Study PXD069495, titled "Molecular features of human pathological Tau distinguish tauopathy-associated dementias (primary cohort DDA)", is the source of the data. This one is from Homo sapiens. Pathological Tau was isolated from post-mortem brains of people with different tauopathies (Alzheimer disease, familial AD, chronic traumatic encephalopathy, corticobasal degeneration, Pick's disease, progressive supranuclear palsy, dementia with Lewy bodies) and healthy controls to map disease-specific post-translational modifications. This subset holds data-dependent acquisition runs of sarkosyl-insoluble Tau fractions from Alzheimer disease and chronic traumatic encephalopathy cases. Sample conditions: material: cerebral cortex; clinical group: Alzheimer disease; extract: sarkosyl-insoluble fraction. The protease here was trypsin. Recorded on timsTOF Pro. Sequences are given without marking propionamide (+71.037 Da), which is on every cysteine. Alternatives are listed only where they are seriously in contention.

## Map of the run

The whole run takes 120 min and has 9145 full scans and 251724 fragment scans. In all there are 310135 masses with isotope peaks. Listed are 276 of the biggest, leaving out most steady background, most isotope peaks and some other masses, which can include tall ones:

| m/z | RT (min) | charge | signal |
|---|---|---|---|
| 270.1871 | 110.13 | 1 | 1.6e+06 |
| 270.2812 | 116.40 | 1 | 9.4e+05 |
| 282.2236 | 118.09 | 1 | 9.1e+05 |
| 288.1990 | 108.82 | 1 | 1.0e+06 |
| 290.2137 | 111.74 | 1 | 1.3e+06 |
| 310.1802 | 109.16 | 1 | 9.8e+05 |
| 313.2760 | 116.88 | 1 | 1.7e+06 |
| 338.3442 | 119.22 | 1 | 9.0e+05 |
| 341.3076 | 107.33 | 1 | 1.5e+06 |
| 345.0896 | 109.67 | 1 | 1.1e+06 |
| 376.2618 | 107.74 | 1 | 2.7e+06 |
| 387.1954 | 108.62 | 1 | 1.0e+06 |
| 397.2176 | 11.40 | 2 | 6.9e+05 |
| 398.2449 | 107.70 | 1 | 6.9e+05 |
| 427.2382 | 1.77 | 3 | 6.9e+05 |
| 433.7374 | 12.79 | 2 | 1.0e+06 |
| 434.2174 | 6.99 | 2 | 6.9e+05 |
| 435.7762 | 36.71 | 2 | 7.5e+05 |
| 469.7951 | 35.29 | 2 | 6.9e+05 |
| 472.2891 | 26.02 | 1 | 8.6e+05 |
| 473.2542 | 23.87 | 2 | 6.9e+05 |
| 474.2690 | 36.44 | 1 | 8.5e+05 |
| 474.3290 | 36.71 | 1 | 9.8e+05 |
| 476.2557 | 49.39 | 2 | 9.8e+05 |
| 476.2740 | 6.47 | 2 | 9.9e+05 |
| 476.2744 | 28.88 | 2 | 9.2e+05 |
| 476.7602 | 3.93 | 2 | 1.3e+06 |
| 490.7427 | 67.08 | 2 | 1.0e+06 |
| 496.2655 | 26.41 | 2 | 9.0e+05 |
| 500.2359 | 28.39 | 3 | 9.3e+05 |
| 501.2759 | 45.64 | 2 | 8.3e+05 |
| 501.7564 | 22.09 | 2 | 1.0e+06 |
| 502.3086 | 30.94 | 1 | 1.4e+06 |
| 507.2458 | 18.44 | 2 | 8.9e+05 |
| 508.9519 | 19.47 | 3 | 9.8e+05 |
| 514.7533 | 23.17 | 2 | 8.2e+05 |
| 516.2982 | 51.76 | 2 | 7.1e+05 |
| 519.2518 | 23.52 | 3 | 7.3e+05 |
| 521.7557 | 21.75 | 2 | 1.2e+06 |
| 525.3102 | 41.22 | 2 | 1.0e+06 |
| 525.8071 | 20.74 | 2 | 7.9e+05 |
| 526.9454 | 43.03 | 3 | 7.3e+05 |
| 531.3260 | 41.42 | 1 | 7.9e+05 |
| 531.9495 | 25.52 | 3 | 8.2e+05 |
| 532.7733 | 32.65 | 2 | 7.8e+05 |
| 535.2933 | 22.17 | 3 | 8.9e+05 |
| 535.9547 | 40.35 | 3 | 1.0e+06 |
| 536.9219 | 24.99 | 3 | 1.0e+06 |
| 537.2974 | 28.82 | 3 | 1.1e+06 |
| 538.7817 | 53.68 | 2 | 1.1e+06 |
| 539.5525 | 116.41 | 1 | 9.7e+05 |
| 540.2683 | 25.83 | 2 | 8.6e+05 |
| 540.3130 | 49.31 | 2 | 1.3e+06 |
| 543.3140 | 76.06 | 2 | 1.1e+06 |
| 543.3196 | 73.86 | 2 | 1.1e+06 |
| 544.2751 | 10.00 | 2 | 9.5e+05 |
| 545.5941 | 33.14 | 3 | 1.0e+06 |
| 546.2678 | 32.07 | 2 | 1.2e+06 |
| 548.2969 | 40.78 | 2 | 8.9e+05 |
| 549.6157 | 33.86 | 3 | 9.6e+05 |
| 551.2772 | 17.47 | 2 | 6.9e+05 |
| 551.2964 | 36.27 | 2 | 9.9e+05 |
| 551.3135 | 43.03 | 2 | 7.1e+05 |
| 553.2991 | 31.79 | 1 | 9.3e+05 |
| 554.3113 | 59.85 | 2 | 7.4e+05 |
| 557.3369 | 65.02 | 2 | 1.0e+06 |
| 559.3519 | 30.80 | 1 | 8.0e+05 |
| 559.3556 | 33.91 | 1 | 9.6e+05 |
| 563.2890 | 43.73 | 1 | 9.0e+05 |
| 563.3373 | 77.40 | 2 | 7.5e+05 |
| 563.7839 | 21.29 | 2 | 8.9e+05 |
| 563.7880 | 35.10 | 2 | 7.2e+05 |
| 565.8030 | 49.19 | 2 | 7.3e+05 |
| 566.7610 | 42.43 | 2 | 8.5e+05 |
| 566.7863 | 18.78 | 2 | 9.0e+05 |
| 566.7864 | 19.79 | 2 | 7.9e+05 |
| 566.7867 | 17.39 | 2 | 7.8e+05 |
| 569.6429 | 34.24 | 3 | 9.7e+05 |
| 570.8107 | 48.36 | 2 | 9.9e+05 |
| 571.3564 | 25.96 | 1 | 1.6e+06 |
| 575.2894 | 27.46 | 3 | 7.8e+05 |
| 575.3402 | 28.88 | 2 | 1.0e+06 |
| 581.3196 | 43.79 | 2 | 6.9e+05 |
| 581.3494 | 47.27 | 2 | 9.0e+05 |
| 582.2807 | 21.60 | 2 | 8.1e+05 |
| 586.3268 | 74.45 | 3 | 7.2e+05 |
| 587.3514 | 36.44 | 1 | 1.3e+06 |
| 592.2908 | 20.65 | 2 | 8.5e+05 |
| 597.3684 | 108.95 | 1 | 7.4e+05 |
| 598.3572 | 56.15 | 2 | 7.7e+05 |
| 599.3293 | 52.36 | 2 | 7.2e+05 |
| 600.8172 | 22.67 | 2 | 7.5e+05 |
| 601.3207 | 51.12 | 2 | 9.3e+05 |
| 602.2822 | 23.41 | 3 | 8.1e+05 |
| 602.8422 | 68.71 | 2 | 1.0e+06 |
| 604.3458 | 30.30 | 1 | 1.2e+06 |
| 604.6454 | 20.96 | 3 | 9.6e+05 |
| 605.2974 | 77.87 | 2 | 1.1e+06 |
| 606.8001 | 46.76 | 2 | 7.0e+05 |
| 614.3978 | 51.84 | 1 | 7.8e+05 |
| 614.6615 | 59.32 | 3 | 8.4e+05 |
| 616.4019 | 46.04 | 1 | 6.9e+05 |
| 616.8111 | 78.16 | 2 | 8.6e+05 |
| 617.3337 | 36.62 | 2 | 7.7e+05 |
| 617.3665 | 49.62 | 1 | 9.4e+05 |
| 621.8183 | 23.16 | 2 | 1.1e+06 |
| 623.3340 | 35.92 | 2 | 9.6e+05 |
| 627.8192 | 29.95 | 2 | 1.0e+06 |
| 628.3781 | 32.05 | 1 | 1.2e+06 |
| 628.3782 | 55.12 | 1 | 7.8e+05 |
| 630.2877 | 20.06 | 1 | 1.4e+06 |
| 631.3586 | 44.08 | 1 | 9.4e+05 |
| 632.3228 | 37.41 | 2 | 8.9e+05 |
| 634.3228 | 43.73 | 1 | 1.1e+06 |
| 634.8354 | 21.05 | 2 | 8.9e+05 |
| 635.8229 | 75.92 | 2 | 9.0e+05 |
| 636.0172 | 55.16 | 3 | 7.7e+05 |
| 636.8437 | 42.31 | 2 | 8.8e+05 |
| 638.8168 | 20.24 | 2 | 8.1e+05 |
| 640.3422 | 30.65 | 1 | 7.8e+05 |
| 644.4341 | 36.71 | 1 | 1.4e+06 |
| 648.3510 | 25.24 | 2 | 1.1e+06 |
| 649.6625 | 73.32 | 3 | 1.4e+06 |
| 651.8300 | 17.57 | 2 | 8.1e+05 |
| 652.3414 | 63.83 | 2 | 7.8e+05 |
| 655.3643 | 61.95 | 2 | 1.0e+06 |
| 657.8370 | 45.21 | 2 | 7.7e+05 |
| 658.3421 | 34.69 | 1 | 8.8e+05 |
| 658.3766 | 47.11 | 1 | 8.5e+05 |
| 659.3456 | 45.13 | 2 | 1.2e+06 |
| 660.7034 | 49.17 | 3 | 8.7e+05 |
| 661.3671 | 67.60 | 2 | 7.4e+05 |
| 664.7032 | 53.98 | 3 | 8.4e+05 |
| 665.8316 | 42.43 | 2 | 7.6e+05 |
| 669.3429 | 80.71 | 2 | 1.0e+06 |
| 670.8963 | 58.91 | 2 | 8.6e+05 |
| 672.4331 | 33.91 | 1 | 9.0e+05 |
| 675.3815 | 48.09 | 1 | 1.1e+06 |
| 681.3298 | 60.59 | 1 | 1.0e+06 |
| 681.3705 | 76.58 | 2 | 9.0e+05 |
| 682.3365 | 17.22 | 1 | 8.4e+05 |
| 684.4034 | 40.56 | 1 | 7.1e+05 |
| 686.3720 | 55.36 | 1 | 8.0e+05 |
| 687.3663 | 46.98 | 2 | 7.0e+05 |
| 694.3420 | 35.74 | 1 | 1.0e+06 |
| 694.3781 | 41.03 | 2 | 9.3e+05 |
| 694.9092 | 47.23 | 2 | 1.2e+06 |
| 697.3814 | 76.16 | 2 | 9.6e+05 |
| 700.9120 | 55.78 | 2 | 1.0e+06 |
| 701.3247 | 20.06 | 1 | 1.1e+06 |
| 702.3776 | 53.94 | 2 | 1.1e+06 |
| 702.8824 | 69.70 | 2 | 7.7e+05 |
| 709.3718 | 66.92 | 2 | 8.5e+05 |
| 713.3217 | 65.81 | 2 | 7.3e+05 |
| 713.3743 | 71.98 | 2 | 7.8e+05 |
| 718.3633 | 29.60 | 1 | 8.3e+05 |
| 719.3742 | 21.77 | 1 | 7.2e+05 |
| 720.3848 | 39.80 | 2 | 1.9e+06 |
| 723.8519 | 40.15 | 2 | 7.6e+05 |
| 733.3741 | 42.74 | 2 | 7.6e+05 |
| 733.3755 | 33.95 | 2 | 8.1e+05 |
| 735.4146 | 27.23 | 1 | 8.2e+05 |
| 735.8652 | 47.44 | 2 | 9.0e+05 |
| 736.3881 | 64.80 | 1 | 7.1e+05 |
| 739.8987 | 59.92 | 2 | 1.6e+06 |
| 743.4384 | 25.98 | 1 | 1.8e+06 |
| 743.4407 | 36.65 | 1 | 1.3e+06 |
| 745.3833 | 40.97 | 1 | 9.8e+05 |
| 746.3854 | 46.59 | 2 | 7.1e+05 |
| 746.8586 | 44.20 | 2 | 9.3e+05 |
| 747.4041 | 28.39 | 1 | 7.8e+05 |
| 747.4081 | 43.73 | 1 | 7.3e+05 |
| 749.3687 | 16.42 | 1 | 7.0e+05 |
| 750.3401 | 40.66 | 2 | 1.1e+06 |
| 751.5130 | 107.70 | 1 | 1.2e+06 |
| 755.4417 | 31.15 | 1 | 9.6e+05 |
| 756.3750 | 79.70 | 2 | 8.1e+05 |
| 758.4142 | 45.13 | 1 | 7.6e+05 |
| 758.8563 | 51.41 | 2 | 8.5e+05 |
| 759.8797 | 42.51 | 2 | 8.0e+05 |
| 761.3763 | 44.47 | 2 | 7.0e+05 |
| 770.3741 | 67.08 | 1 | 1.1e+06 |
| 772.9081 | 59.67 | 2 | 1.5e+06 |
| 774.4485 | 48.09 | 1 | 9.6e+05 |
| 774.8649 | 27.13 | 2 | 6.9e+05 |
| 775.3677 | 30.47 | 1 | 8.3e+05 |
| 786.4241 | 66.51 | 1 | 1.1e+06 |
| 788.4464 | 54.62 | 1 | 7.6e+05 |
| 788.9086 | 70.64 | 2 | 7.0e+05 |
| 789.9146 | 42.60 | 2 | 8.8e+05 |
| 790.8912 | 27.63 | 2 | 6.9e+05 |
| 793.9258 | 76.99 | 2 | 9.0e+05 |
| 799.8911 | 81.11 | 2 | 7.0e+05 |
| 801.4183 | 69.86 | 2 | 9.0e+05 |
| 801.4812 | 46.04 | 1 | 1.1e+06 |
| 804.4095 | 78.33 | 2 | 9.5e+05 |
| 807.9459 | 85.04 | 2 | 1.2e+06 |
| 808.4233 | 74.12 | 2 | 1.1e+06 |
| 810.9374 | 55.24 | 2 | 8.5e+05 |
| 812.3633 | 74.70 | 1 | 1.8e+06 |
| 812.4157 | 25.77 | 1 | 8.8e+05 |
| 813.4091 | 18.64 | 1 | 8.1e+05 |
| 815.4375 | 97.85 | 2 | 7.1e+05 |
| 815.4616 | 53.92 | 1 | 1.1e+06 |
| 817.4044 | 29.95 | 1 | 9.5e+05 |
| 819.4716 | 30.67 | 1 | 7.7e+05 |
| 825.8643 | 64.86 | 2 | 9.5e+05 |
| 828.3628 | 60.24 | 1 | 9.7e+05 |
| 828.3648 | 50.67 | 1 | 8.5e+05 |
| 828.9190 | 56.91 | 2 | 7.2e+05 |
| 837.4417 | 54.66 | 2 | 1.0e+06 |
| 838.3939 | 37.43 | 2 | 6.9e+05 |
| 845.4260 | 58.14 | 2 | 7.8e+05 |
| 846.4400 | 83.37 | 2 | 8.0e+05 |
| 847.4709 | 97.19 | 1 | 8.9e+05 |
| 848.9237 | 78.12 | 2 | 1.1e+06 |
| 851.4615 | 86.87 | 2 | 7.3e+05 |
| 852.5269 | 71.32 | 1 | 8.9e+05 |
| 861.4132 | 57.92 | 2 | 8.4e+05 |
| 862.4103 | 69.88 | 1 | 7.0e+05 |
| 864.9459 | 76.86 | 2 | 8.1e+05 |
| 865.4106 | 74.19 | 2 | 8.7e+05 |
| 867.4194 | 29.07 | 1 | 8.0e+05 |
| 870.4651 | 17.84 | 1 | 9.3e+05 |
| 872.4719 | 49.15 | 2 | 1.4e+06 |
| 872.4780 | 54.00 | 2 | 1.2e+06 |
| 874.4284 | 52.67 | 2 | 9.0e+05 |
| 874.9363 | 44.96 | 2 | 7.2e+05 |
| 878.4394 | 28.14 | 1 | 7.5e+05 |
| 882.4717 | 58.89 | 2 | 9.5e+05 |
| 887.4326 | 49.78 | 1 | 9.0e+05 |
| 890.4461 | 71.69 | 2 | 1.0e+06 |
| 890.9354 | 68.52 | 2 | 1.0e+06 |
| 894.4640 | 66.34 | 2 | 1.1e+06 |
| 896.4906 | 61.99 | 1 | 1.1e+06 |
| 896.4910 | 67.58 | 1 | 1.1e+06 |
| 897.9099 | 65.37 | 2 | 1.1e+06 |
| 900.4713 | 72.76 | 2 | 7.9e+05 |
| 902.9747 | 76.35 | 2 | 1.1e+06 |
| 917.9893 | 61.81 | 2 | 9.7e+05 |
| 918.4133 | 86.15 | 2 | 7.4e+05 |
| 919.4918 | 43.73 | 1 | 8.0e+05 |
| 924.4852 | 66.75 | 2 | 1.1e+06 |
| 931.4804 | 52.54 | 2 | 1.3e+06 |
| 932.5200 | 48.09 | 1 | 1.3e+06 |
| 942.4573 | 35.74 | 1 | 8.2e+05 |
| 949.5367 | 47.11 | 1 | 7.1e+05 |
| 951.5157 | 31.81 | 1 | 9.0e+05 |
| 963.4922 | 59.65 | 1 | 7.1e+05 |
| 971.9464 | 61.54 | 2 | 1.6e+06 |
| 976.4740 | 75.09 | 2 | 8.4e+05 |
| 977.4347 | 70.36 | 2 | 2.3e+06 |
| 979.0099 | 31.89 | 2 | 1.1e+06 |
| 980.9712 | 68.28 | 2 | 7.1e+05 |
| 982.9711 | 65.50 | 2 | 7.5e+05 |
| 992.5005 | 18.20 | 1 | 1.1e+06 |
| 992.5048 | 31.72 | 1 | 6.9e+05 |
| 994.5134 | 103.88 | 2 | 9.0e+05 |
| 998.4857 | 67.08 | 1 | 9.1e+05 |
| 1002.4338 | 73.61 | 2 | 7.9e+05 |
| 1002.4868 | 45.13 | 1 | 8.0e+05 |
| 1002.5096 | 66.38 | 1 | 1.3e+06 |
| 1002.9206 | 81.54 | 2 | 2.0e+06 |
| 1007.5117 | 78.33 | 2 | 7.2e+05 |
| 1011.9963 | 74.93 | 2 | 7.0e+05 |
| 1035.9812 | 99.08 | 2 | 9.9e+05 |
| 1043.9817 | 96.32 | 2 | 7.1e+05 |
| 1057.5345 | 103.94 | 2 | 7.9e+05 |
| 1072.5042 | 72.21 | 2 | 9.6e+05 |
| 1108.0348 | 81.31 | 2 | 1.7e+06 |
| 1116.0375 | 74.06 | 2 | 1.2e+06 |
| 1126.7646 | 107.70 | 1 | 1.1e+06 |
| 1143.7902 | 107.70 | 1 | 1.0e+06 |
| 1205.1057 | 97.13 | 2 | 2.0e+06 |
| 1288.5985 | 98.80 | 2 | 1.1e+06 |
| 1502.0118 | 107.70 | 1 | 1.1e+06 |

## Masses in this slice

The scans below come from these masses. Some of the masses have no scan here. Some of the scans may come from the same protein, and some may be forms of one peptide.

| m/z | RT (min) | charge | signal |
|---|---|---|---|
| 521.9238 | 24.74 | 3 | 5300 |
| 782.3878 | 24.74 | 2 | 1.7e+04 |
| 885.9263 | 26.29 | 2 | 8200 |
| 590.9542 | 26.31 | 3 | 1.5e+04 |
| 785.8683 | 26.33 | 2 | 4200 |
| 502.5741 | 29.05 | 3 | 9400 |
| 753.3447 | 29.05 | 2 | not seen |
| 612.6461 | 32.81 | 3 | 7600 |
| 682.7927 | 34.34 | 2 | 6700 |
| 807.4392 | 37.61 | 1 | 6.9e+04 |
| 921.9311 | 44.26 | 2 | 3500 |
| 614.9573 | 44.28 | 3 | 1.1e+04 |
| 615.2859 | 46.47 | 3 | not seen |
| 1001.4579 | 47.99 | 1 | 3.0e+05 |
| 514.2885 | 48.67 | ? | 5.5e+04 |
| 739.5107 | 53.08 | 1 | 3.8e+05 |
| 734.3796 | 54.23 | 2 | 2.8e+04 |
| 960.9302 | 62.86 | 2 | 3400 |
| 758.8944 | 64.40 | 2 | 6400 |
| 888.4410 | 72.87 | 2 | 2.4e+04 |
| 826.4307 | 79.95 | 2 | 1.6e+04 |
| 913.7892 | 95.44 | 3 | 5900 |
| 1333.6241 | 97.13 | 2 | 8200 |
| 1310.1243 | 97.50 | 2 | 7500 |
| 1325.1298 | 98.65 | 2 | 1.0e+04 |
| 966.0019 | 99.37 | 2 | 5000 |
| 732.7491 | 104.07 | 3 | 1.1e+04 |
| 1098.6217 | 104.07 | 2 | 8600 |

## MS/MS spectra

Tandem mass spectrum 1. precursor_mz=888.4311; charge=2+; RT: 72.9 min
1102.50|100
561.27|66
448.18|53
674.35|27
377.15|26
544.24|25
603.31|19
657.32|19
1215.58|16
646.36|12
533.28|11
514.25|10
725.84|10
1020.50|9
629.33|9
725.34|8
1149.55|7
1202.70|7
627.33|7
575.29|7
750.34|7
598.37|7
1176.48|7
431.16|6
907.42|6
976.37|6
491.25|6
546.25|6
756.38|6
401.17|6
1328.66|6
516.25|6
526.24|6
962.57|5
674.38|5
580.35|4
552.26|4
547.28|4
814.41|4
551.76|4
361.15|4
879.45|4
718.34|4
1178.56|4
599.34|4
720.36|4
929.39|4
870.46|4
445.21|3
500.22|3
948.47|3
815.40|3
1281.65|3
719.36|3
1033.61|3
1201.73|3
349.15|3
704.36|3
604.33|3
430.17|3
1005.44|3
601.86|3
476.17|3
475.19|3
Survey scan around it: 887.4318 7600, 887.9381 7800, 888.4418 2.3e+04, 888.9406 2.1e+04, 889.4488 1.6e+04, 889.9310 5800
Candidate peptides:
- SPSELLEICELSQEK	90%
From: N-lysine methyltransferase SMYD2 (SMYD2, Q9NRG4)
Peak labels:
b5 514.25
y8 1020.50
y9 1149.55
b6 627.33
y9++ 575.29
y7 907.42
y4 491.25
b7 756.38
b4 401.17
parent-H2O++ 879.45
a6 599.34
y7-H2O++ 445.21
y5 604.33

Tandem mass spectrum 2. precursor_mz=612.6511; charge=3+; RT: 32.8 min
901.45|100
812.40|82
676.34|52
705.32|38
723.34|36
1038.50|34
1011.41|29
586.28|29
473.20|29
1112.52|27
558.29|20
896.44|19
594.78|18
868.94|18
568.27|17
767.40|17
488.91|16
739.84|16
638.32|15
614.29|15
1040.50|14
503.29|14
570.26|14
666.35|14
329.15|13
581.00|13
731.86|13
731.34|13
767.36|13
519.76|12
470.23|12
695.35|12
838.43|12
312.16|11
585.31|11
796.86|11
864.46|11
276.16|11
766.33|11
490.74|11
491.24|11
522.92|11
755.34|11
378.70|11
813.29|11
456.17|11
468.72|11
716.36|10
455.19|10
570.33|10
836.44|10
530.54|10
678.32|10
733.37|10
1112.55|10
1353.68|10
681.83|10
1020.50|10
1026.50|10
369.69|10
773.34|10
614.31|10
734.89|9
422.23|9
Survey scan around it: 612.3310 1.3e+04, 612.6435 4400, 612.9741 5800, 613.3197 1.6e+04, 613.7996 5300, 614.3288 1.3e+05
Candidate peptides:
- VLGSQEALHPVHYEEK	99%
From: Amine oxidase [flavin-containing] A (MAOA, P21397)
Peak labels:
y7 901.45
y14++ 812.40
y11++ 676.34
y5 705.32
y8 1038.50
y15++ 868.94
y4 568.27
int QEA 329.15
y12-NH3++ 731.86
y8++ 519.76
y2 276.16
int PVHYEE 755.34
b13++ 716.36
y8-H2O 1020.50
b6 614.31

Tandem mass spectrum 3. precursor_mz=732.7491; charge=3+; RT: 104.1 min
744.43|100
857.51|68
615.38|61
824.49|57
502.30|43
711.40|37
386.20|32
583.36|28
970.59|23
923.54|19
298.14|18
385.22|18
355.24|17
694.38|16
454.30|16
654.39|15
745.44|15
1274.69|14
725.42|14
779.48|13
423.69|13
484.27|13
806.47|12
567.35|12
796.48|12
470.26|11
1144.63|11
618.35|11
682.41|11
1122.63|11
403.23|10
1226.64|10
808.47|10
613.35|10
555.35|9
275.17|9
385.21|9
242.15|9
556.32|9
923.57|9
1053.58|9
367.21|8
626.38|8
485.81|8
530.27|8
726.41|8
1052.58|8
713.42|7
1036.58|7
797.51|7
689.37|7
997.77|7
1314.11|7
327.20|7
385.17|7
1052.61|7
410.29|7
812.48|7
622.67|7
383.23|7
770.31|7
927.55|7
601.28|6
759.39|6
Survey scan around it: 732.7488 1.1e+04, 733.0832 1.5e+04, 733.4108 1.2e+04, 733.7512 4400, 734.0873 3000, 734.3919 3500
Candidate peptides:
- LQLVEAGLVECLLEIVQQK	99%
From: Rap1 GTPase-GDP dissociation stimulator 1 (RAP1GDS1, P52306)
Peak labels:
y6 744.43
y7 857.51
y5 615.38
b8 824.49
y4 502.30
b7 711.40
y3-NH3 386.20
y8 970.59
b9 923.54
y3-H2O 385.22
b3 355.24
b7-NH3 694.38
b4 454.30
b6 654.39
b8-H2O 806.47
int QLVE 470.26
y9 1144.63
y3 403.23
b11 1226.64
y2 275.17
b2 242.15
y8++ 485.81
int ECLL 530.27
y6-H2O 726.41
b10 1052.61

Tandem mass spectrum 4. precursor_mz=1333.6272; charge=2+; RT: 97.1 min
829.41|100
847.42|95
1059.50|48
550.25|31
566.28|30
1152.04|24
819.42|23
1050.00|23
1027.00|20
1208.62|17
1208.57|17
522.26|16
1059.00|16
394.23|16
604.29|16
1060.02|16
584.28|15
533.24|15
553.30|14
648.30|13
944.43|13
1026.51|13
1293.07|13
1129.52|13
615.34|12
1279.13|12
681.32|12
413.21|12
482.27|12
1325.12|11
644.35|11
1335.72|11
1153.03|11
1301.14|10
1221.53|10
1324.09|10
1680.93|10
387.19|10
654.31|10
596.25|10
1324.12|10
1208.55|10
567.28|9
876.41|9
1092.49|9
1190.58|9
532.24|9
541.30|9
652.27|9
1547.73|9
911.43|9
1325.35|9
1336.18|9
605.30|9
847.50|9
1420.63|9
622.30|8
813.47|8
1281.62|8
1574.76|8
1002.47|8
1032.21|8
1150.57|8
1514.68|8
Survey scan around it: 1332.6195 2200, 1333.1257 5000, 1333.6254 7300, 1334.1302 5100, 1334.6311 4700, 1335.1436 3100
Candidate peptides:
- YSIGEPTVPSTLAEEFTYN(deam)PFM(ox)R	45%
- YSIGEPTVPSTLAEEFTYN(deam)P(ox)FMR	15%
- something else	40%
From: Hydroxyacylglutathione hydrolase, mitochondrial (HAGH, Q16775), if the peptide is right
Peak labels, taking the likeliest candidate:
b8-H2O 829.41
b8 847.42
b5 550.25
y4 566.28
y20++ 1152.04
y18-H2O++ 1050.00
y21++ 1208.57
y18++ 1059.00
y5 681.32
int PTVPS 482.27
parent-NH3++ 1325.12
y9 1221.53
int SIGE 387.19
y8 1092.49
b5-H2O 532.24
b15 1574.76

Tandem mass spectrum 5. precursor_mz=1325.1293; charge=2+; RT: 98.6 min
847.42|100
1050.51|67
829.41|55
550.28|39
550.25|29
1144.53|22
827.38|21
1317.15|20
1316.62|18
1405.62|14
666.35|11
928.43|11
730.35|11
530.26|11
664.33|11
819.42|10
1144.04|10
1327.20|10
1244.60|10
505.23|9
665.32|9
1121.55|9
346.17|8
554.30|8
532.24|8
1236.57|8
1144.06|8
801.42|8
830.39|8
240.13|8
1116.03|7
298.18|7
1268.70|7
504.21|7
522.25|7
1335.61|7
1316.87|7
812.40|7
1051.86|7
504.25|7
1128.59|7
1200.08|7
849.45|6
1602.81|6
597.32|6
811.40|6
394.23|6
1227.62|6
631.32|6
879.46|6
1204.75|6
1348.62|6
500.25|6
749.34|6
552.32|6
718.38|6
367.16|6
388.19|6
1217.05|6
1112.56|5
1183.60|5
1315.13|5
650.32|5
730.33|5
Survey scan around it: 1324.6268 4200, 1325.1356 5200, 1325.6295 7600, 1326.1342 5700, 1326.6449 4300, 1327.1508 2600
Candidate peptides:
- YSIGEPTVPSTLAEEFTYNPFMR	90%
From: Hydroxyacylglutathione hydrolase, mitochondrial (HAGH, Q16775)
Peak labels:
b8 847.42
y18++ 1050.51
b8-H2O 829.41
y4 550.28
b5 550.25
y6 827.38
parent-NH3++ 1316.62
y7 928.43
b7-H2O 730.35
y5 664.33
a8 819.42
b3-H2O 346.17
b5-H2O 532.24
int PTV 298.18
y21++ 1200.08
b12-H2O 1227.62

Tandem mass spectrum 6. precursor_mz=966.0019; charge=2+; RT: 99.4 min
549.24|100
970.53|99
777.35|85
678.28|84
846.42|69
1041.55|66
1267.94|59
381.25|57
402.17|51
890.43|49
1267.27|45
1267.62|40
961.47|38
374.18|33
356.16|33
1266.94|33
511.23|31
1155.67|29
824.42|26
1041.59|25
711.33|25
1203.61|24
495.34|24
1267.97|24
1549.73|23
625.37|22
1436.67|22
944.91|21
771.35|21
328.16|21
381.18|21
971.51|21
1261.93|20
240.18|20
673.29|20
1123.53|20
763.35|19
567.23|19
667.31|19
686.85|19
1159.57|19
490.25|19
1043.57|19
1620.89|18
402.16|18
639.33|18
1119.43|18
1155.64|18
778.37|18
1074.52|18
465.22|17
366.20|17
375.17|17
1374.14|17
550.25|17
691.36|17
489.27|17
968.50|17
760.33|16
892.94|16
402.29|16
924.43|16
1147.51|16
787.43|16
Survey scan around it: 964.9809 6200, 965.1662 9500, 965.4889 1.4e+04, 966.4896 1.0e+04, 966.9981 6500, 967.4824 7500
Candidate peptides:
- (fo)-EMIFEVLAPLAENDAIK	40%
- something else	60%
From: Rap1 GTPase-GDP dissociation stimulator 1 (RAP1GDS1, P52306), if the peptide is right
Peak labels:
b4 549.24
y9 970.53
b6 777.35
b5 678.28
y10 1041.55
int VLAP 381.25
b3 402.17
b7 890.43
b8 961.47
a3 374.18
int IFEV 489.27

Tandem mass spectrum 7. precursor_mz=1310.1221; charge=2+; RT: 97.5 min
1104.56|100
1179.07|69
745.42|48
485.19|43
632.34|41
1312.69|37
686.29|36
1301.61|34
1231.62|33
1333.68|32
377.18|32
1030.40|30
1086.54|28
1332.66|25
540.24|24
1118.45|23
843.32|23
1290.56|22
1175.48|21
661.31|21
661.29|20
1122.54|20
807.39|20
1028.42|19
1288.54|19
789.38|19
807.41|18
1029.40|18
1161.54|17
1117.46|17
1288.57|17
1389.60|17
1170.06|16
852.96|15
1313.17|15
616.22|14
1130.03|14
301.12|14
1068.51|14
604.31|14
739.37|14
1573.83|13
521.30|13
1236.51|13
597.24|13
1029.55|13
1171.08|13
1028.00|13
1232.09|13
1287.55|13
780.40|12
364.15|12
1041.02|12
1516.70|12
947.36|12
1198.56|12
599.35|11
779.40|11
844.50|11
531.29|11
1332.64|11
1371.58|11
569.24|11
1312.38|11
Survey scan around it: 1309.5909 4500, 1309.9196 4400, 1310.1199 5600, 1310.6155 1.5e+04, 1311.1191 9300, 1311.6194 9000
Candidate peptides:
- EKYSIGEPTVPSTLAEEFTYNPF	85%
- something else	15%
From: Hydroxyacylglutathione hydrolase, mitochondrial (HAGH, Q16775)
Peak labels:
b10 1104.56
b21++ 1179.07
parent-NH3++ 1301.61
y3 377.18
b10-H2O 1086.54
y4 540.24
b6-NH3 661.31
b7 807.39
y8-H2O 1028.42
b7-H2O 789.38
y8-NH3 1029.40
y9 1117.46
b21-H2O++ 1170.06
b15 1573.83

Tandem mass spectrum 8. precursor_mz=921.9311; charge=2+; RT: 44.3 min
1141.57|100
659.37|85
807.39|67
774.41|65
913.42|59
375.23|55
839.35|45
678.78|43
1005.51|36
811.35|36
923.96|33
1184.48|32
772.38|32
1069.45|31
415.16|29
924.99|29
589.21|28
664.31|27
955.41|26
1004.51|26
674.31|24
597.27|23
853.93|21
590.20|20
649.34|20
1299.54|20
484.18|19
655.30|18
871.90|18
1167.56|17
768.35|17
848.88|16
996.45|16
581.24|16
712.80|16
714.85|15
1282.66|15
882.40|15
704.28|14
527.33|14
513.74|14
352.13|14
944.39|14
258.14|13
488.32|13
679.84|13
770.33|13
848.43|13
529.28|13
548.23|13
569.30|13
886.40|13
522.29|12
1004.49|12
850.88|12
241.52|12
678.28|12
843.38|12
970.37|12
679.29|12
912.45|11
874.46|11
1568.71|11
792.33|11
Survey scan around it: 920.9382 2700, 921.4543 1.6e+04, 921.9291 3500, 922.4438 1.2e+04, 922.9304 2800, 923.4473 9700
Candidate peptides:
- NDANCIHMVDNGIVEK	99%
From: Rap1 GTPase-GDP dissociation stimulator 1 (RAP1GDS1, P52306)
Peak labels:
y10 1141.57
y6 659.37
y14++ 807.39
y7 774.41
parent-NH3++ 913.42
y3 375.23
b7 839.35
a7 811.35
b10 1184.48
b9 1069.45
b4 415.16
b5 589.21
y9 1004.51
b15++ 848.88
y12++ 714.85
y5-H2O 527.33
y2-H2O 258.14
b12++ 678.28

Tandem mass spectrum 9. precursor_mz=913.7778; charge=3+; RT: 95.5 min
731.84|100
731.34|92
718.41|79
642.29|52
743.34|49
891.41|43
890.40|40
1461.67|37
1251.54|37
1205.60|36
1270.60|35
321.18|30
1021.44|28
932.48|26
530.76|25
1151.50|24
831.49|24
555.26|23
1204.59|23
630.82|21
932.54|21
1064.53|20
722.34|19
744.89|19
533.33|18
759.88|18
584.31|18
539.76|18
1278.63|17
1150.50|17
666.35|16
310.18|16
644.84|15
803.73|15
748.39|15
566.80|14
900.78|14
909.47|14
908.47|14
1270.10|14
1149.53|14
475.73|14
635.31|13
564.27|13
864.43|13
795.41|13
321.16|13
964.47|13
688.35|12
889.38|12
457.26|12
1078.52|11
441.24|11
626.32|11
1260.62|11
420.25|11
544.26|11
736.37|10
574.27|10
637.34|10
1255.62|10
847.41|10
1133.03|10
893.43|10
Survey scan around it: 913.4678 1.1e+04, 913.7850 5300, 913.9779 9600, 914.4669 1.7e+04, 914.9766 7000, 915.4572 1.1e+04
Candidate peptides:
- ISPEDTHLAVSQPLTEMFTSSFCK	99%
From: Small glutamine-rich tetratricopeptide repeat-containing protein beta (SGTB, Q96EQ0)
Peak labels:
y12++ M+1 731.84
y12++ 731.34
y5 642.29
y6 743.34
y7 M+1 891.41
y7 890.40
y12 1461.67
y10 1251.54
y22++ M+1 1270.60
y8 1021.44
y9 M+1 1151.50
y4 555.26
b12-H2O++ 630.82
y12-H2O++ 722.34
b14++ 744.89
b12 1278.63
y9 1150.50
y22++ 1270.10
b15++ 795.41
y2 321.16
b9 964.47
b13++ 688.35
int PLTE 441.24
b12-H2O 1260.62
b14-NH3++ 736.37
b8 893.43

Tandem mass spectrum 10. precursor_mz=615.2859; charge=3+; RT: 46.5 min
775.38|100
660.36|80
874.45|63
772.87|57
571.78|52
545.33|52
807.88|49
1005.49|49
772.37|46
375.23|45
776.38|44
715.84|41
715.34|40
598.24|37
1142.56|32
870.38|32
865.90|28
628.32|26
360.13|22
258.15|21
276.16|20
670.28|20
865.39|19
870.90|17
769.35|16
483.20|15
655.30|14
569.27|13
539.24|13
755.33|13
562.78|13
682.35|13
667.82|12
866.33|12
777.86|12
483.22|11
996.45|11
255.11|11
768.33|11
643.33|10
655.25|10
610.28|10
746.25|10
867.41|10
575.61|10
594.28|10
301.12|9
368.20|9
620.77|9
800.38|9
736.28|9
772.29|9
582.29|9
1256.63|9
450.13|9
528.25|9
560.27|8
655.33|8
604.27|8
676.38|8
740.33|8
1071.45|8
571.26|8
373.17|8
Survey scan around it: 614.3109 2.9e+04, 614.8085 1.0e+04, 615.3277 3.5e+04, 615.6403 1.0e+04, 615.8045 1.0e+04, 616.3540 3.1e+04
Compared with scan 8, this peptide measures about 0.99 Da heavier. Recurring here: scan 8's y3. Shifted by that mass, divided by the ion's charge: that scan's y6 to 660.36, y7 to 775.38, y9 to 1005.49, y10 to 1142.56, y12++ to 715.34.
Candidate peptides:
- NDANCIHMVDN(deam)GIVEK	99%
From: Rap1 GTPase-GDP dissociation stimulator 1 (RAP1GDS1, P52306)
Peak labels:
y7 775.38
y6 660.36
y8 874.45
y13++ M+1 772.87
y10++ 571.78
y5 545.33
y14++ 807.88
y9 1005.49
y13++ 772.37
y3 375.23
y12++ M+1 715.84
y12++ 715.34
y10 1142.56
y15++ M+1 865.90
y11++ 628.32
int ANC 360.13
y2-H2O 258.15
y2 276.16
y15++ 865.39
int HMVD 483.20
int NCIH 539.24
y10-H2O++ 562.78
y6-NH3 643.33

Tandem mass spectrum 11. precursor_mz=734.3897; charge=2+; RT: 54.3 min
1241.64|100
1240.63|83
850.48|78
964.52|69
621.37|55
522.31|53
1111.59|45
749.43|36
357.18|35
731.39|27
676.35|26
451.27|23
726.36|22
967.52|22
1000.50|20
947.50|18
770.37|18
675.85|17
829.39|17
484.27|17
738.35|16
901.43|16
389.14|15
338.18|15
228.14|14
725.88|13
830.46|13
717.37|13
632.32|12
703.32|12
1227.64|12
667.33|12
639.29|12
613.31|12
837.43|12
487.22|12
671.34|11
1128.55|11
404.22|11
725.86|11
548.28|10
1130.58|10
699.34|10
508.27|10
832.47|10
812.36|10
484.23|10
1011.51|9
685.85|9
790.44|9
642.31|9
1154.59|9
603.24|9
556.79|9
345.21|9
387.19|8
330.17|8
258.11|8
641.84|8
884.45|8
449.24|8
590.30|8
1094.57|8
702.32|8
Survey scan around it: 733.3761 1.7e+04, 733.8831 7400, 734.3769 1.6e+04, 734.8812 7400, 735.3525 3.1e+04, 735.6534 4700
Candidate peptides:
- VQEFNTQVALYR	99%
From: Regulator of G-protein signaling 7-binding protein (RGS7BP, Q6MZT1)
Peak labels:
y10 M+1 1241.64
y10 1240.63
y7 850.48
y8 964.52
y5 621.37
y4 522.31
y9 1111.59
y6 749.43
b3 357.18
y11-H2O++ M+1 676.35
y3 451.27
y8-NH3 947.50
y11-H2O++ 675.85
b7-H2O 829.39
y2 338.18
b4-NH3 487.22
b10 1130.58
y7-H2O 832.47
int QE 258.11
y9-NH3 1094.57

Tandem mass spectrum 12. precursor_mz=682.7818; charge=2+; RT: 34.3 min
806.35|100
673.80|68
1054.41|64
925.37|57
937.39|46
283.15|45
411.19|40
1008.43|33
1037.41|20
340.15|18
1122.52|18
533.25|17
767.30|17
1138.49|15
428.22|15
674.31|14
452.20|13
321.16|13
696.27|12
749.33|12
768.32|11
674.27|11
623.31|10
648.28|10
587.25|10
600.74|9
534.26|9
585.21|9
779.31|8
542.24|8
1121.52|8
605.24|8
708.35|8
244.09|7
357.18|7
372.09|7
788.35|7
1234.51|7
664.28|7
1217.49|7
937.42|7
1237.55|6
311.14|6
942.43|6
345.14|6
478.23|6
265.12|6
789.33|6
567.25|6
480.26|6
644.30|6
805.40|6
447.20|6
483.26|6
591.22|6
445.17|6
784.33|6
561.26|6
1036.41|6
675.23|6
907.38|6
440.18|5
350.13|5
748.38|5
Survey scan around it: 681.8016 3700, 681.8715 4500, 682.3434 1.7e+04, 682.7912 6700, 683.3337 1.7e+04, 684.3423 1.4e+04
Candidate peptides:
- FYEGTADEMCK	99%
From: Hydroxyacylglutathione hydrolase, mitochondrial (HAGH, Q16775)
Peak labels:
y9 1054.41
y8 925.37
a2 283.15
y9-NH3 1037.41
y6 767.30
y3 452.20
y2 321.16
y5 696.27
parent-NH3++ 674.27
y10-NH3++ 600.74
y10 1217.49
b2 311.14
int GTAD 345.14
b7 784.33
y9-H2O 1036.41
y8-H2O 907.38
b3 440.18
int YEG 350.13

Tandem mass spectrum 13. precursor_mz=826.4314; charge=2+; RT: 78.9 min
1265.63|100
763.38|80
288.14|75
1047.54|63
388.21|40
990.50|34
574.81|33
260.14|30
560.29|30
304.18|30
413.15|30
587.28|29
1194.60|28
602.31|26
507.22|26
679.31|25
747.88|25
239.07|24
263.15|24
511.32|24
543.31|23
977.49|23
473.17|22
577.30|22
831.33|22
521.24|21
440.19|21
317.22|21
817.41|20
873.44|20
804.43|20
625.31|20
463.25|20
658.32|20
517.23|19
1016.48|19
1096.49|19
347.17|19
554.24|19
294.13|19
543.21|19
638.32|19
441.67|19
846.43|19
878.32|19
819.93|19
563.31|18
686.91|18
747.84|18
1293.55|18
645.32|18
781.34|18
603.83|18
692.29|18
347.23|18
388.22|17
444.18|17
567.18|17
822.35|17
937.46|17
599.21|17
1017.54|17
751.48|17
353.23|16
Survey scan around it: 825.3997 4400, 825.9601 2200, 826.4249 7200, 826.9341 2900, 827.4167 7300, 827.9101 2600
Candidate peptides:
- CLVAFGNLAELESSK	99%
From: Rap1 GTPase-GDP dissociation stimulator 1 (RAP1GDS1, P52306)
Peak labels:
y12 1265.63
y7 763.38
b2 288.14
y10 1047.54
y9 990.50
a2 260.14
y11 1194.60
parent-H2O++ 817.41
y5 563.31

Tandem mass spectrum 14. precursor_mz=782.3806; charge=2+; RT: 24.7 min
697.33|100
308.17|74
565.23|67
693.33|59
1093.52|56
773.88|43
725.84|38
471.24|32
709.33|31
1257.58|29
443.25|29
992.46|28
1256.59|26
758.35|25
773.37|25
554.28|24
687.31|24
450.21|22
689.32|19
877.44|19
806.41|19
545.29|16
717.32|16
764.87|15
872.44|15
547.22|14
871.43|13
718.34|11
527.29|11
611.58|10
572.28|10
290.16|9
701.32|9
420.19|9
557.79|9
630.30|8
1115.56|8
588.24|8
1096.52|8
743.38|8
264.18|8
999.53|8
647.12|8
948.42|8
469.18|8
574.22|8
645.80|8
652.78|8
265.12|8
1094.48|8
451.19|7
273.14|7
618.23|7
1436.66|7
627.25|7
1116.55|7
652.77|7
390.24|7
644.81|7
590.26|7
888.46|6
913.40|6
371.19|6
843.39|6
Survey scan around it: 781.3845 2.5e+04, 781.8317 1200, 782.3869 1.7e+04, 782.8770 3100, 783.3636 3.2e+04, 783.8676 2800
Candidate peptides:
- LGHYTDAIKDCEK	99%
From: Small glutamine-rich tetratricopeptide repeat-containing protein beta (SGTB, Q96EQ0)
Peak labels:
y11++ 697.33
b3 308.17
y4 565.23
y5 693.33
y9 1093.52
parent-NH3++ 773.88
y12++ 725.84
b4 471.24
b12++ 709.33
y8 992.46
y10 1256.59
b7 758.35
parent-H2O++ 773.37
b6 687.31
y3 450.21
y7 877.44
y6 806.41
y12-NH3++ 717.32
y4-H2O 547.22
b8 871.43
b5 572.28
b3-H2O 290.16
b10++ 557.79
b9 999.53
int YT 265.12
int YTDA 451.19
b11++ 644.81

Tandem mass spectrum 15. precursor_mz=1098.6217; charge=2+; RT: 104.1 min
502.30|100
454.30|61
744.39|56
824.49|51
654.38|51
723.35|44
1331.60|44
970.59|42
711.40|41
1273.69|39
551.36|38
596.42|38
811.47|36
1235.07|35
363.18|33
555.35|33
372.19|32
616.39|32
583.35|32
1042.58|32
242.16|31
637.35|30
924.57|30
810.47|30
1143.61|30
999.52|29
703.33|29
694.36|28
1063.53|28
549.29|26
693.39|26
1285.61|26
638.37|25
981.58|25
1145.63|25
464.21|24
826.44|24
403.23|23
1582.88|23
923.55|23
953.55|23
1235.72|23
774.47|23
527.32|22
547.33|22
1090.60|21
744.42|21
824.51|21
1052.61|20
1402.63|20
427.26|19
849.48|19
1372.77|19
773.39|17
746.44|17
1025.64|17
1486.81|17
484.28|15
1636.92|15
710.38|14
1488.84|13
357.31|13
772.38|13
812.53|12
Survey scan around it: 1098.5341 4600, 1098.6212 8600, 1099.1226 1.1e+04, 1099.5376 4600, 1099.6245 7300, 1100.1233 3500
The same neutral mass as scan 3, in a different charge state and at about the same time. The peaks in common include scan 3's b7, b8, b9, b10, y3, y4, y6 and y8.
Candidate peptides:
- LQLVEAGLVECLLEIVQQK	99%
From: Rap1 GTPase-GDP dissociation stimulator 1 (RAP1GDS1, P52306)
Peak labels:
y4 502.30
b4 454.30
b8 824.49
b6 654.38
y8 970.59
b7 711.40
y10 1273.69
a5 555.35
b5 583.35
y10++ 637.35
b7-H2O 693.39
y3 403.23
b9 923.55
y6 744.42
b10 1052.61
y11 1372.77

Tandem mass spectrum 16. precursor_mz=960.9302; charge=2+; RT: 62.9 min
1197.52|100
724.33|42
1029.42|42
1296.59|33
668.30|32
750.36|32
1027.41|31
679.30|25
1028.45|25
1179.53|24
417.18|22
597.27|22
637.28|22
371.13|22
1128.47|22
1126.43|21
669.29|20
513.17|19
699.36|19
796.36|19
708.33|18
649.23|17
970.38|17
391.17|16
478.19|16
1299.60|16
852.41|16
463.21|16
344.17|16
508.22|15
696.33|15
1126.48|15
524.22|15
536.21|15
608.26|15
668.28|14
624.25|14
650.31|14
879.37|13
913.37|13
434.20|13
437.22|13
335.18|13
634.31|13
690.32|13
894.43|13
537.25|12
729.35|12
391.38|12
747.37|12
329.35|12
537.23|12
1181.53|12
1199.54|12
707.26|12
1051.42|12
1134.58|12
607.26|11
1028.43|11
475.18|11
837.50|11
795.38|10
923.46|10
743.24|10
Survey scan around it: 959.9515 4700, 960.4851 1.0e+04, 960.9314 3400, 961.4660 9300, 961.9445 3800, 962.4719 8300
Candidate peptides:
- GAFDAYVAVGGGSTMDTCK	90%
From: Hydroxyacid-oxoacid transhydrogenase, mitochondrial (ADHFE1, Q8IWW8)
Peak labels:
y12 1197.52
b7 724.33
y13 1296.59
y10 1027.41
y12-H2O 1179.53
b4 391.17
a7 696.33
y11 1126.48
y5 668.28
y8 913.37
b9 894.43
y4 537.23
b6-H2O 607.26
b8 795.38

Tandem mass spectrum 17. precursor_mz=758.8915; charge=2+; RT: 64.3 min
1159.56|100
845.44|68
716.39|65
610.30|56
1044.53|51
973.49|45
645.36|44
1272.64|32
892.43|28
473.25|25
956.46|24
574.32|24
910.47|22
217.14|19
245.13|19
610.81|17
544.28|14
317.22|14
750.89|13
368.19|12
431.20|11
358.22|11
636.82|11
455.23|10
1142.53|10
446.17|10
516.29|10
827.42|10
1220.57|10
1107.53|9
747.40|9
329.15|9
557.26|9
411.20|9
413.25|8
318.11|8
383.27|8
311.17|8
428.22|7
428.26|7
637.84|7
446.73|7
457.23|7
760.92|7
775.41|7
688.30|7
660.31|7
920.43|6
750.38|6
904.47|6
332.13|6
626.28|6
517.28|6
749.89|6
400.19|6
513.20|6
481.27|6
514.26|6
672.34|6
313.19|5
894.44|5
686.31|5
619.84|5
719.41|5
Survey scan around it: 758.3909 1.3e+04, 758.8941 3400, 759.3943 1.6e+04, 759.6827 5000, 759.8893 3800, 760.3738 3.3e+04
Candidate peptides:
- MLIDAQEAAEQLGK	99%
From: a variant or close relative of Rap1 GTPase-GDP dissociation stimulator 1 (RAP1GDS1, P52306)
Peak labels:
y11 1159.56
y8 845.44
y7 716.39
y10 1044.53
y9 973.49
y6 645.36
y12 1272.64
b4 473.25
y9-NH3 956.46
y5 574.32
a2 217.14
b2 245.13
b5 544.28
y3 317.22
b3 358.22
y12++ 636.82
b4-H2O 455.23
y11-NH3 1142.53
a5 516.29
y8-H2O 827.42
int AQE 329.15
int IDAQ 428.22
b6 672.34

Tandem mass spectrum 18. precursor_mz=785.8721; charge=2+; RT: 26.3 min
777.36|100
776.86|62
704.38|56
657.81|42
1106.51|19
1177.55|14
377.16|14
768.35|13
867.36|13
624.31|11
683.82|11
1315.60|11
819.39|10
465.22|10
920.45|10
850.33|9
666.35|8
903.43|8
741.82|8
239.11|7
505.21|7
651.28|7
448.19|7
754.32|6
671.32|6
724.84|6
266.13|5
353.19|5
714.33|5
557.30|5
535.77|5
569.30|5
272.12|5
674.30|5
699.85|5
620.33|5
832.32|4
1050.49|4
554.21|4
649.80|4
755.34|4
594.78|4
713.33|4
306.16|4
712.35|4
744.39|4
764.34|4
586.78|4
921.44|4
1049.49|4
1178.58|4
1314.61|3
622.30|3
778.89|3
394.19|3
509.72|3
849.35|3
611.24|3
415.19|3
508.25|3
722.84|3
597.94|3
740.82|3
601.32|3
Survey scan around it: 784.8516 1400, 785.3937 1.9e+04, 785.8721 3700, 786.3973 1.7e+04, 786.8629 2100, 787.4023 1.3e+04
Candidate peptides:
- QQHAGETDPVTTMR	99%
From: Hydroxyacylglutathione hydrolase, mitochondrial (HAGH, Q16775)
Peak labels:
parent-NH3++ 777.36
parent-H2O++ 776.86
y6 704.38
y12++ 657.81
y10 1106.51
y11 1177.55
b3-NH3 377.16
b8 867.36
y7 819.39
b4 465.22
y8 920.45
b8-NH3 850.33
y8-NH3 903.43
b2-H2O 239.11
b5-NH3 505.21
b6 651.28
b4-NH3 448.19
y9 M+1 1050.49
y13-NH3++ 713.33
y2 306.16
y9 1049.49
y12 1314.61
b8-H2O 849.35
y4 508.25

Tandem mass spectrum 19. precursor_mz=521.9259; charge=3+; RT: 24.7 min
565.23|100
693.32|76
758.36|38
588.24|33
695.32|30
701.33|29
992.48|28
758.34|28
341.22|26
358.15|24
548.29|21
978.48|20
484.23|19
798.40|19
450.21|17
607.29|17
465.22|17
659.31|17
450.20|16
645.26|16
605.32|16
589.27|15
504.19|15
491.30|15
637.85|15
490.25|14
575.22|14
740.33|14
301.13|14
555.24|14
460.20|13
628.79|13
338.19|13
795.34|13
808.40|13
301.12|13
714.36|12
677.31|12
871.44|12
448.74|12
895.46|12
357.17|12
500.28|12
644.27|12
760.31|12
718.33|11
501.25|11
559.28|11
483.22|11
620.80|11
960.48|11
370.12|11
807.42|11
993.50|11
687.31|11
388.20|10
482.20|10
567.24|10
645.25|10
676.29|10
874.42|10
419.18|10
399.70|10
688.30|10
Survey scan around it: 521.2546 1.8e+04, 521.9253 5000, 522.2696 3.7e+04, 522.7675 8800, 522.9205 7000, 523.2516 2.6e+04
Same neutral mass as scan 14, in a different charge state and at about the same time. Recurring here: that scan's b6, b7, b8, y3, y4, y5 and y8.
Candidate peptides:
- LGHYTDAIKDCEK	99%
From: Small glutamine-rich tetratricopeptide repeat-containing protein beta (SGTB, Q96EQ0)
Peak labels:
y4 565.23
y5 693.32
y8 992.48
b7 758.34
int GHY 358.15
y12+++ 484.23
y3 450.20
b7-H2O 740.33
y10++ 628.79
b8 871.44
b6 687.31
y5-NH3 676.29

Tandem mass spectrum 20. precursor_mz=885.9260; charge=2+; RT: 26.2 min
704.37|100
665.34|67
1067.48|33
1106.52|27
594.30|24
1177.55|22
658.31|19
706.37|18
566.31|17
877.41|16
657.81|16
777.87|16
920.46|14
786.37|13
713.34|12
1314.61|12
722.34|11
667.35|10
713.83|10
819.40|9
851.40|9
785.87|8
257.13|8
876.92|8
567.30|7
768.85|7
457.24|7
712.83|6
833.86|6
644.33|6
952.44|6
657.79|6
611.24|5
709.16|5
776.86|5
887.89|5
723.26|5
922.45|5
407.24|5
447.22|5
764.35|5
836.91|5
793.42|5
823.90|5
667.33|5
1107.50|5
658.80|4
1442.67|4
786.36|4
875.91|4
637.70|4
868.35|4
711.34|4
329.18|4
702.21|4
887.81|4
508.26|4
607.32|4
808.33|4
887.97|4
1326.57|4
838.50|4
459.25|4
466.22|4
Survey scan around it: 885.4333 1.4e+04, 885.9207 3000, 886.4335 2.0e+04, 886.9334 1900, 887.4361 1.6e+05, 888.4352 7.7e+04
Compared with scan 18, this peptide measures about 200.11 Da heavier. Shared peaks include scan 18's y4, y6, y7, y8, y10, y11, y12 and y12++. Moved by the same mass: scan 18's b4 to 665.34 (b6 here), b6 to 851.40 (b8 here), b8 to 1067.48 (b10 here).
Candidate peptides:
- TVQQHAGETDPVTTMR	99%
From: Hydroxyacylglutathione hydrolase, mitochondrial (HAGH, Q16775)
Peak labels:
y6 704.37
b6 665.34
b10 1067.48
y10 1106.52
b5 594.30
y11 1177.55
y12++ M+1 658.31
parent-NH3++ 877.41
y12++ 657.81
y8 920.46
y14++ M+1 786.37
y13-NH3++ 713.34
y12 1314.61
y7 819.40
b8 851.40
y14++ 785.87
int QQ 257.13
parent-H2O++ 876.92
b4 457.24
y13-H2O++ 712.83
b9 952.44
y14-H2O++ 776.86
y13 1442.67
b3 329.18
y4 508.26
y5 607.32

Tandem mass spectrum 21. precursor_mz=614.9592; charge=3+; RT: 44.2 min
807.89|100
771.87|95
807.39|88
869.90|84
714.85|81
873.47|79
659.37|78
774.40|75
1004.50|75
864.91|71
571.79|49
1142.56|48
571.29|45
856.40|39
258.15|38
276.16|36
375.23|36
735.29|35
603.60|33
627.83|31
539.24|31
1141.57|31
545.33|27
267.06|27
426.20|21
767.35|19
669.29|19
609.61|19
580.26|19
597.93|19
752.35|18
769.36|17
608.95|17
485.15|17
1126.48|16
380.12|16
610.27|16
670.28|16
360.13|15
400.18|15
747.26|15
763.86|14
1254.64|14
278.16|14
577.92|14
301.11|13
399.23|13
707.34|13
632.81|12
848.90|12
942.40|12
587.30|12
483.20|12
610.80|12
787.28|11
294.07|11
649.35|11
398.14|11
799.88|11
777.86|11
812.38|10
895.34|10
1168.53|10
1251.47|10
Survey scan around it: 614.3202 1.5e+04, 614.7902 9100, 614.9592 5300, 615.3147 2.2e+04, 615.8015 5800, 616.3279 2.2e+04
Same neutral mass as scan 8, in a different charge state and at about the same time. The peaks in common include scan 8's y3, y6, y7, y9, y10, y12++ and y14++.
Candidate peptides:
- NDANCIHMVDNGIVEK	99%
From: Rap1 GTPase-GDP dissociation stimulator 1 (RAP1GDS1, P52306)
Peak labels:
y14++ M+1 807.89
y13++ 771.87
y14++ 807.39
y12++ 714.85
y8 873.47
y6 659.37
y7 774.40
y9 1004.50
y15++ 864.91
y10++ M+1 571.79
y10++ 571.29
y15-NH3++ 856.40
y2-H2O 258.15
y2 276.16
y3 375.23
y11++ 627.83
int NCIH 539.24
y10 1141.57
y5 545.33
parent-H2O+++ 608.95
int ANC 360.13
int DNGI 400.18
y11 1254.64
b3 301.11
int GIVE 399.23
int HMVD 483.20

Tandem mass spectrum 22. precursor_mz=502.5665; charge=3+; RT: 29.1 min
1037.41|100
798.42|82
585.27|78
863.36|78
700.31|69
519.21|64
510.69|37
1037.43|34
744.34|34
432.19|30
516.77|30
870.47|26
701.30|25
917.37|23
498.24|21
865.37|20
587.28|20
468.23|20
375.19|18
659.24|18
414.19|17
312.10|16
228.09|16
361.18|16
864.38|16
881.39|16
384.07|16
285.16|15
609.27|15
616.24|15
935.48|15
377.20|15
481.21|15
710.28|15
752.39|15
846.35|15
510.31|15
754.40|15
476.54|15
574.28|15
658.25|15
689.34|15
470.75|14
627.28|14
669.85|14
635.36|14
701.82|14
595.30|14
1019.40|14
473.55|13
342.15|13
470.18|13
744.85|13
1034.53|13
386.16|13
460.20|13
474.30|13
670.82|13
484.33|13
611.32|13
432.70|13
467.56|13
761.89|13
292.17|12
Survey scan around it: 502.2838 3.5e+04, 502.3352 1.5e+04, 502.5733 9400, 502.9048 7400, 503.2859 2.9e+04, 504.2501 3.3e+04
Candidate peptides:
- ALGNICYDSHEGR	99%
From: Rap1 GTPase-GDP dissociation stimulator 1 (RAP1GDS1, P52306)
Peak labels:
y8 1037.41
y5 585.27
y7 863.36
y6 700.31
y8++ 519.21
y8-NH3++ 510.69
y7++ 432.19
y4 498.24
y3 361.18
int LGN 285.16
y4-NH3 481.21
y7-NH3 846.35
y8-H2O 1019.40
y6-NH3++ 342.15

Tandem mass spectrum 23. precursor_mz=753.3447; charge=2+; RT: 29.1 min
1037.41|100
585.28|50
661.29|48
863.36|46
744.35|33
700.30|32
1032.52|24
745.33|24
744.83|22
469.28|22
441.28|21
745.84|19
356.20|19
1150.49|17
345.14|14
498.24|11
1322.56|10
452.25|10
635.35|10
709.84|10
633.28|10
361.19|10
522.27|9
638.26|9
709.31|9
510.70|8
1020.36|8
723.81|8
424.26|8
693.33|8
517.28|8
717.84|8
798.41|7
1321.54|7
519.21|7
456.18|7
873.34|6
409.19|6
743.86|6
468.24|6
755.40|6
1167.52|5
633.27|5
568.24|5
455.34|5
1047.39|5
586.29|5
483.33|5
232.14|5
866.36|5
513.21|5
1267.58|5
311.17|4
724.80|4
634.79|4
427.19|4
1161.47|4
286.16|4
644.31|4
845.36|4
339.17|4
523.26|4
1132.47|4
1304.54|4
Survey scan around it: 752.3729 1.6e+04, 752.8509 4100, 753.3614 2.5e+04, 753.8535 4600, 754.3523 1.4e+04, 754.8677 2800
The same neutral mass as scan 22, at another charge and at about the same time. The peaks in common include scan 22's y3, y4, y5, y6, y7, y8 and y8++.
Candidate peptides:
- ALGNICYDSHEGR	99%
From: Rap1 GTPase-GDP dissociation stimulator 1 (RAP1GDS1, P52306)
Peak labels:
y8 1037.41
y5 585.28
y11++ 661.29
y7 863.36
parent-H2O++ 744.35
y6 700.30
parent-NH3++ M+1 745.33
parent-NH3++ 744.83
b5 469.28
a5 441.28
b4 356.20
y9 1150.49
y4 498.24
y11 M+1 1322.56
b5-NH3 452.25
y3 361.19
y12-NH3++ 709.31
y8-NH3++ 510.70
y8-NH3 1020.36
y12++ 717.84
y11 1321.54
y8++ 519.21
y5-NH3 568.24
y2 232.14
y7-H2O 845.36
b4-NH3 339.17
y9-H2O 1132.47
y11-NH3 1304.54

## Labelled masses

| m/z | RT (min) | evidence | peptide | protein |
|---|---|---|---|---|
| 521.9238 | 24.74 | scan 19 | LGHYTDAIKDCEK | SGTB |
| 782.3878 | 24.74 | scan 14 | LGHYTDAIKDCEK | SGTB |
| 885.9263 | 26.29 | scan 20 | TVQQHAGETDPVTTMR | HAGH |
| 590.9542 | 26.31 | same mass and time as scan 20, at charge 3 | TVQQHAGETDPVTTMR | HAGH |
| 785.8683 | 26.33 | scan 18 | QQHAGETDPVTTMR | HAGH |
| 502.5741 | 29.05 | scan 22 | ALGNICYDSHEGR | RAP1GDS1 |
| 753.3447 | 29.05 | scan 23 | ALGNICYDSHEGR | RAP1GDS1 |
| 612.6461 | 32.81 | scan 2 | VLGSQEALHPVHYEEK | MAOA |
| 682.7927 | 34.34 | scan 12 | FYEGTADEMCK | HAGH |
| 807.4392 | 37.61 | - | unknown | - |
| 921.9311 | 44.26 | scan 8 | NDANCIHMVDNGIVEK | RAP1GDS1 |
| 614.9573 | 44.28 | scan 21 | NDANCIHMVDNGIVEK | RAP1GDS1 |
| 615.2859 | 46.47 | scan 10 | NDANCIHMVDN(deam)GIVEK | RAP1GDS1 |
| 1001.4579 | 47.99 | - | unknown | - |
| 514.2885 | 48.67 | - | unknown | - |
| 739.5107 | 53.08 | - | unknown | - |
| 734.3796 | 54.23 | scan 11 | VQEFNTQVALYR | RGS7BP |
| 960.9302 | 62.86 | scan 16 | GAFDAYVAVGGGSTMDTCK | ADHFE1 |
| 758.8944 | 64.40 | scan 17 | MLIDAQEAAEQLGK | a variant or close relative of RAP1GDS1 |
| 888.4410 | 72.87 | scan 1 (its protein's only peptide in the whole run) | SPSELLEICELSQEK | SMYD2 (rests on one peptide) |
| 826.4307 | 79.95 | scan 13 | CLVAFGNLAELESSK | RAP1GDS1 |
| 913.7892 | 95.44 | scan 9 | ISPEDTHLAVSQPLTEMFTSSFCK | SGTB |
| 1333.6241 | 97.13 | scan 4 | YSIGEPTVPSTLAEEFTYN(deam)PFM(ox)R (only a guess) | HAGH, if the peptide is right |
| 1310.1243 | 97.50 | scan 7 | EKYSIGEPTVPSTLAEEFTYNPF | HAGH |
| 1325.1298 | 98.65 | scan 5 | YSIGEPTVPSTLAEEFTYNPFMR | HAGH |
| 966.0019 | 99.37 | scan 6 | (fo)-EMIFEVLAPLAENDAIK (only a guess) | RAP1GDS1, if the peptide is right |
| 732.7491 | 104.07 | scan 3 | LQLVEAGLVECLLEIVQQK | RAP1GDS1 |
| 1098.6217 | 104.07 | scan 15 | LQLVEAGLVECLLEIVQQK | RAP1GDS1 |

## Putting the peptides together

- Scans 3, 8, 10, 13, 15, 17, 21, 22 and 23: 5 peptides of Rap1 GTPase-GDP dissociation stimulator 1 (RAP1GDS1, P52306) or of its close relatives. Scan 6 may belong here too.
- Scans 5, 7, 12, 18 and 20: 5 peptides of Hydroxyacylglutathione hydrolase, mitochondrial (HAGH, Q16775). These scans cover residues 192-202, 250-274 and 279-294 of its 308 residues. Scan 4 may belong here too.
- Scans 9, 14 and 19: 2 peptides of Small glutamine-rich tetratricopeptide repeat-containing protein beta (SGTB, Q96EQ0). These scans cover residues 45-68 and 132-144 of its 304 residues.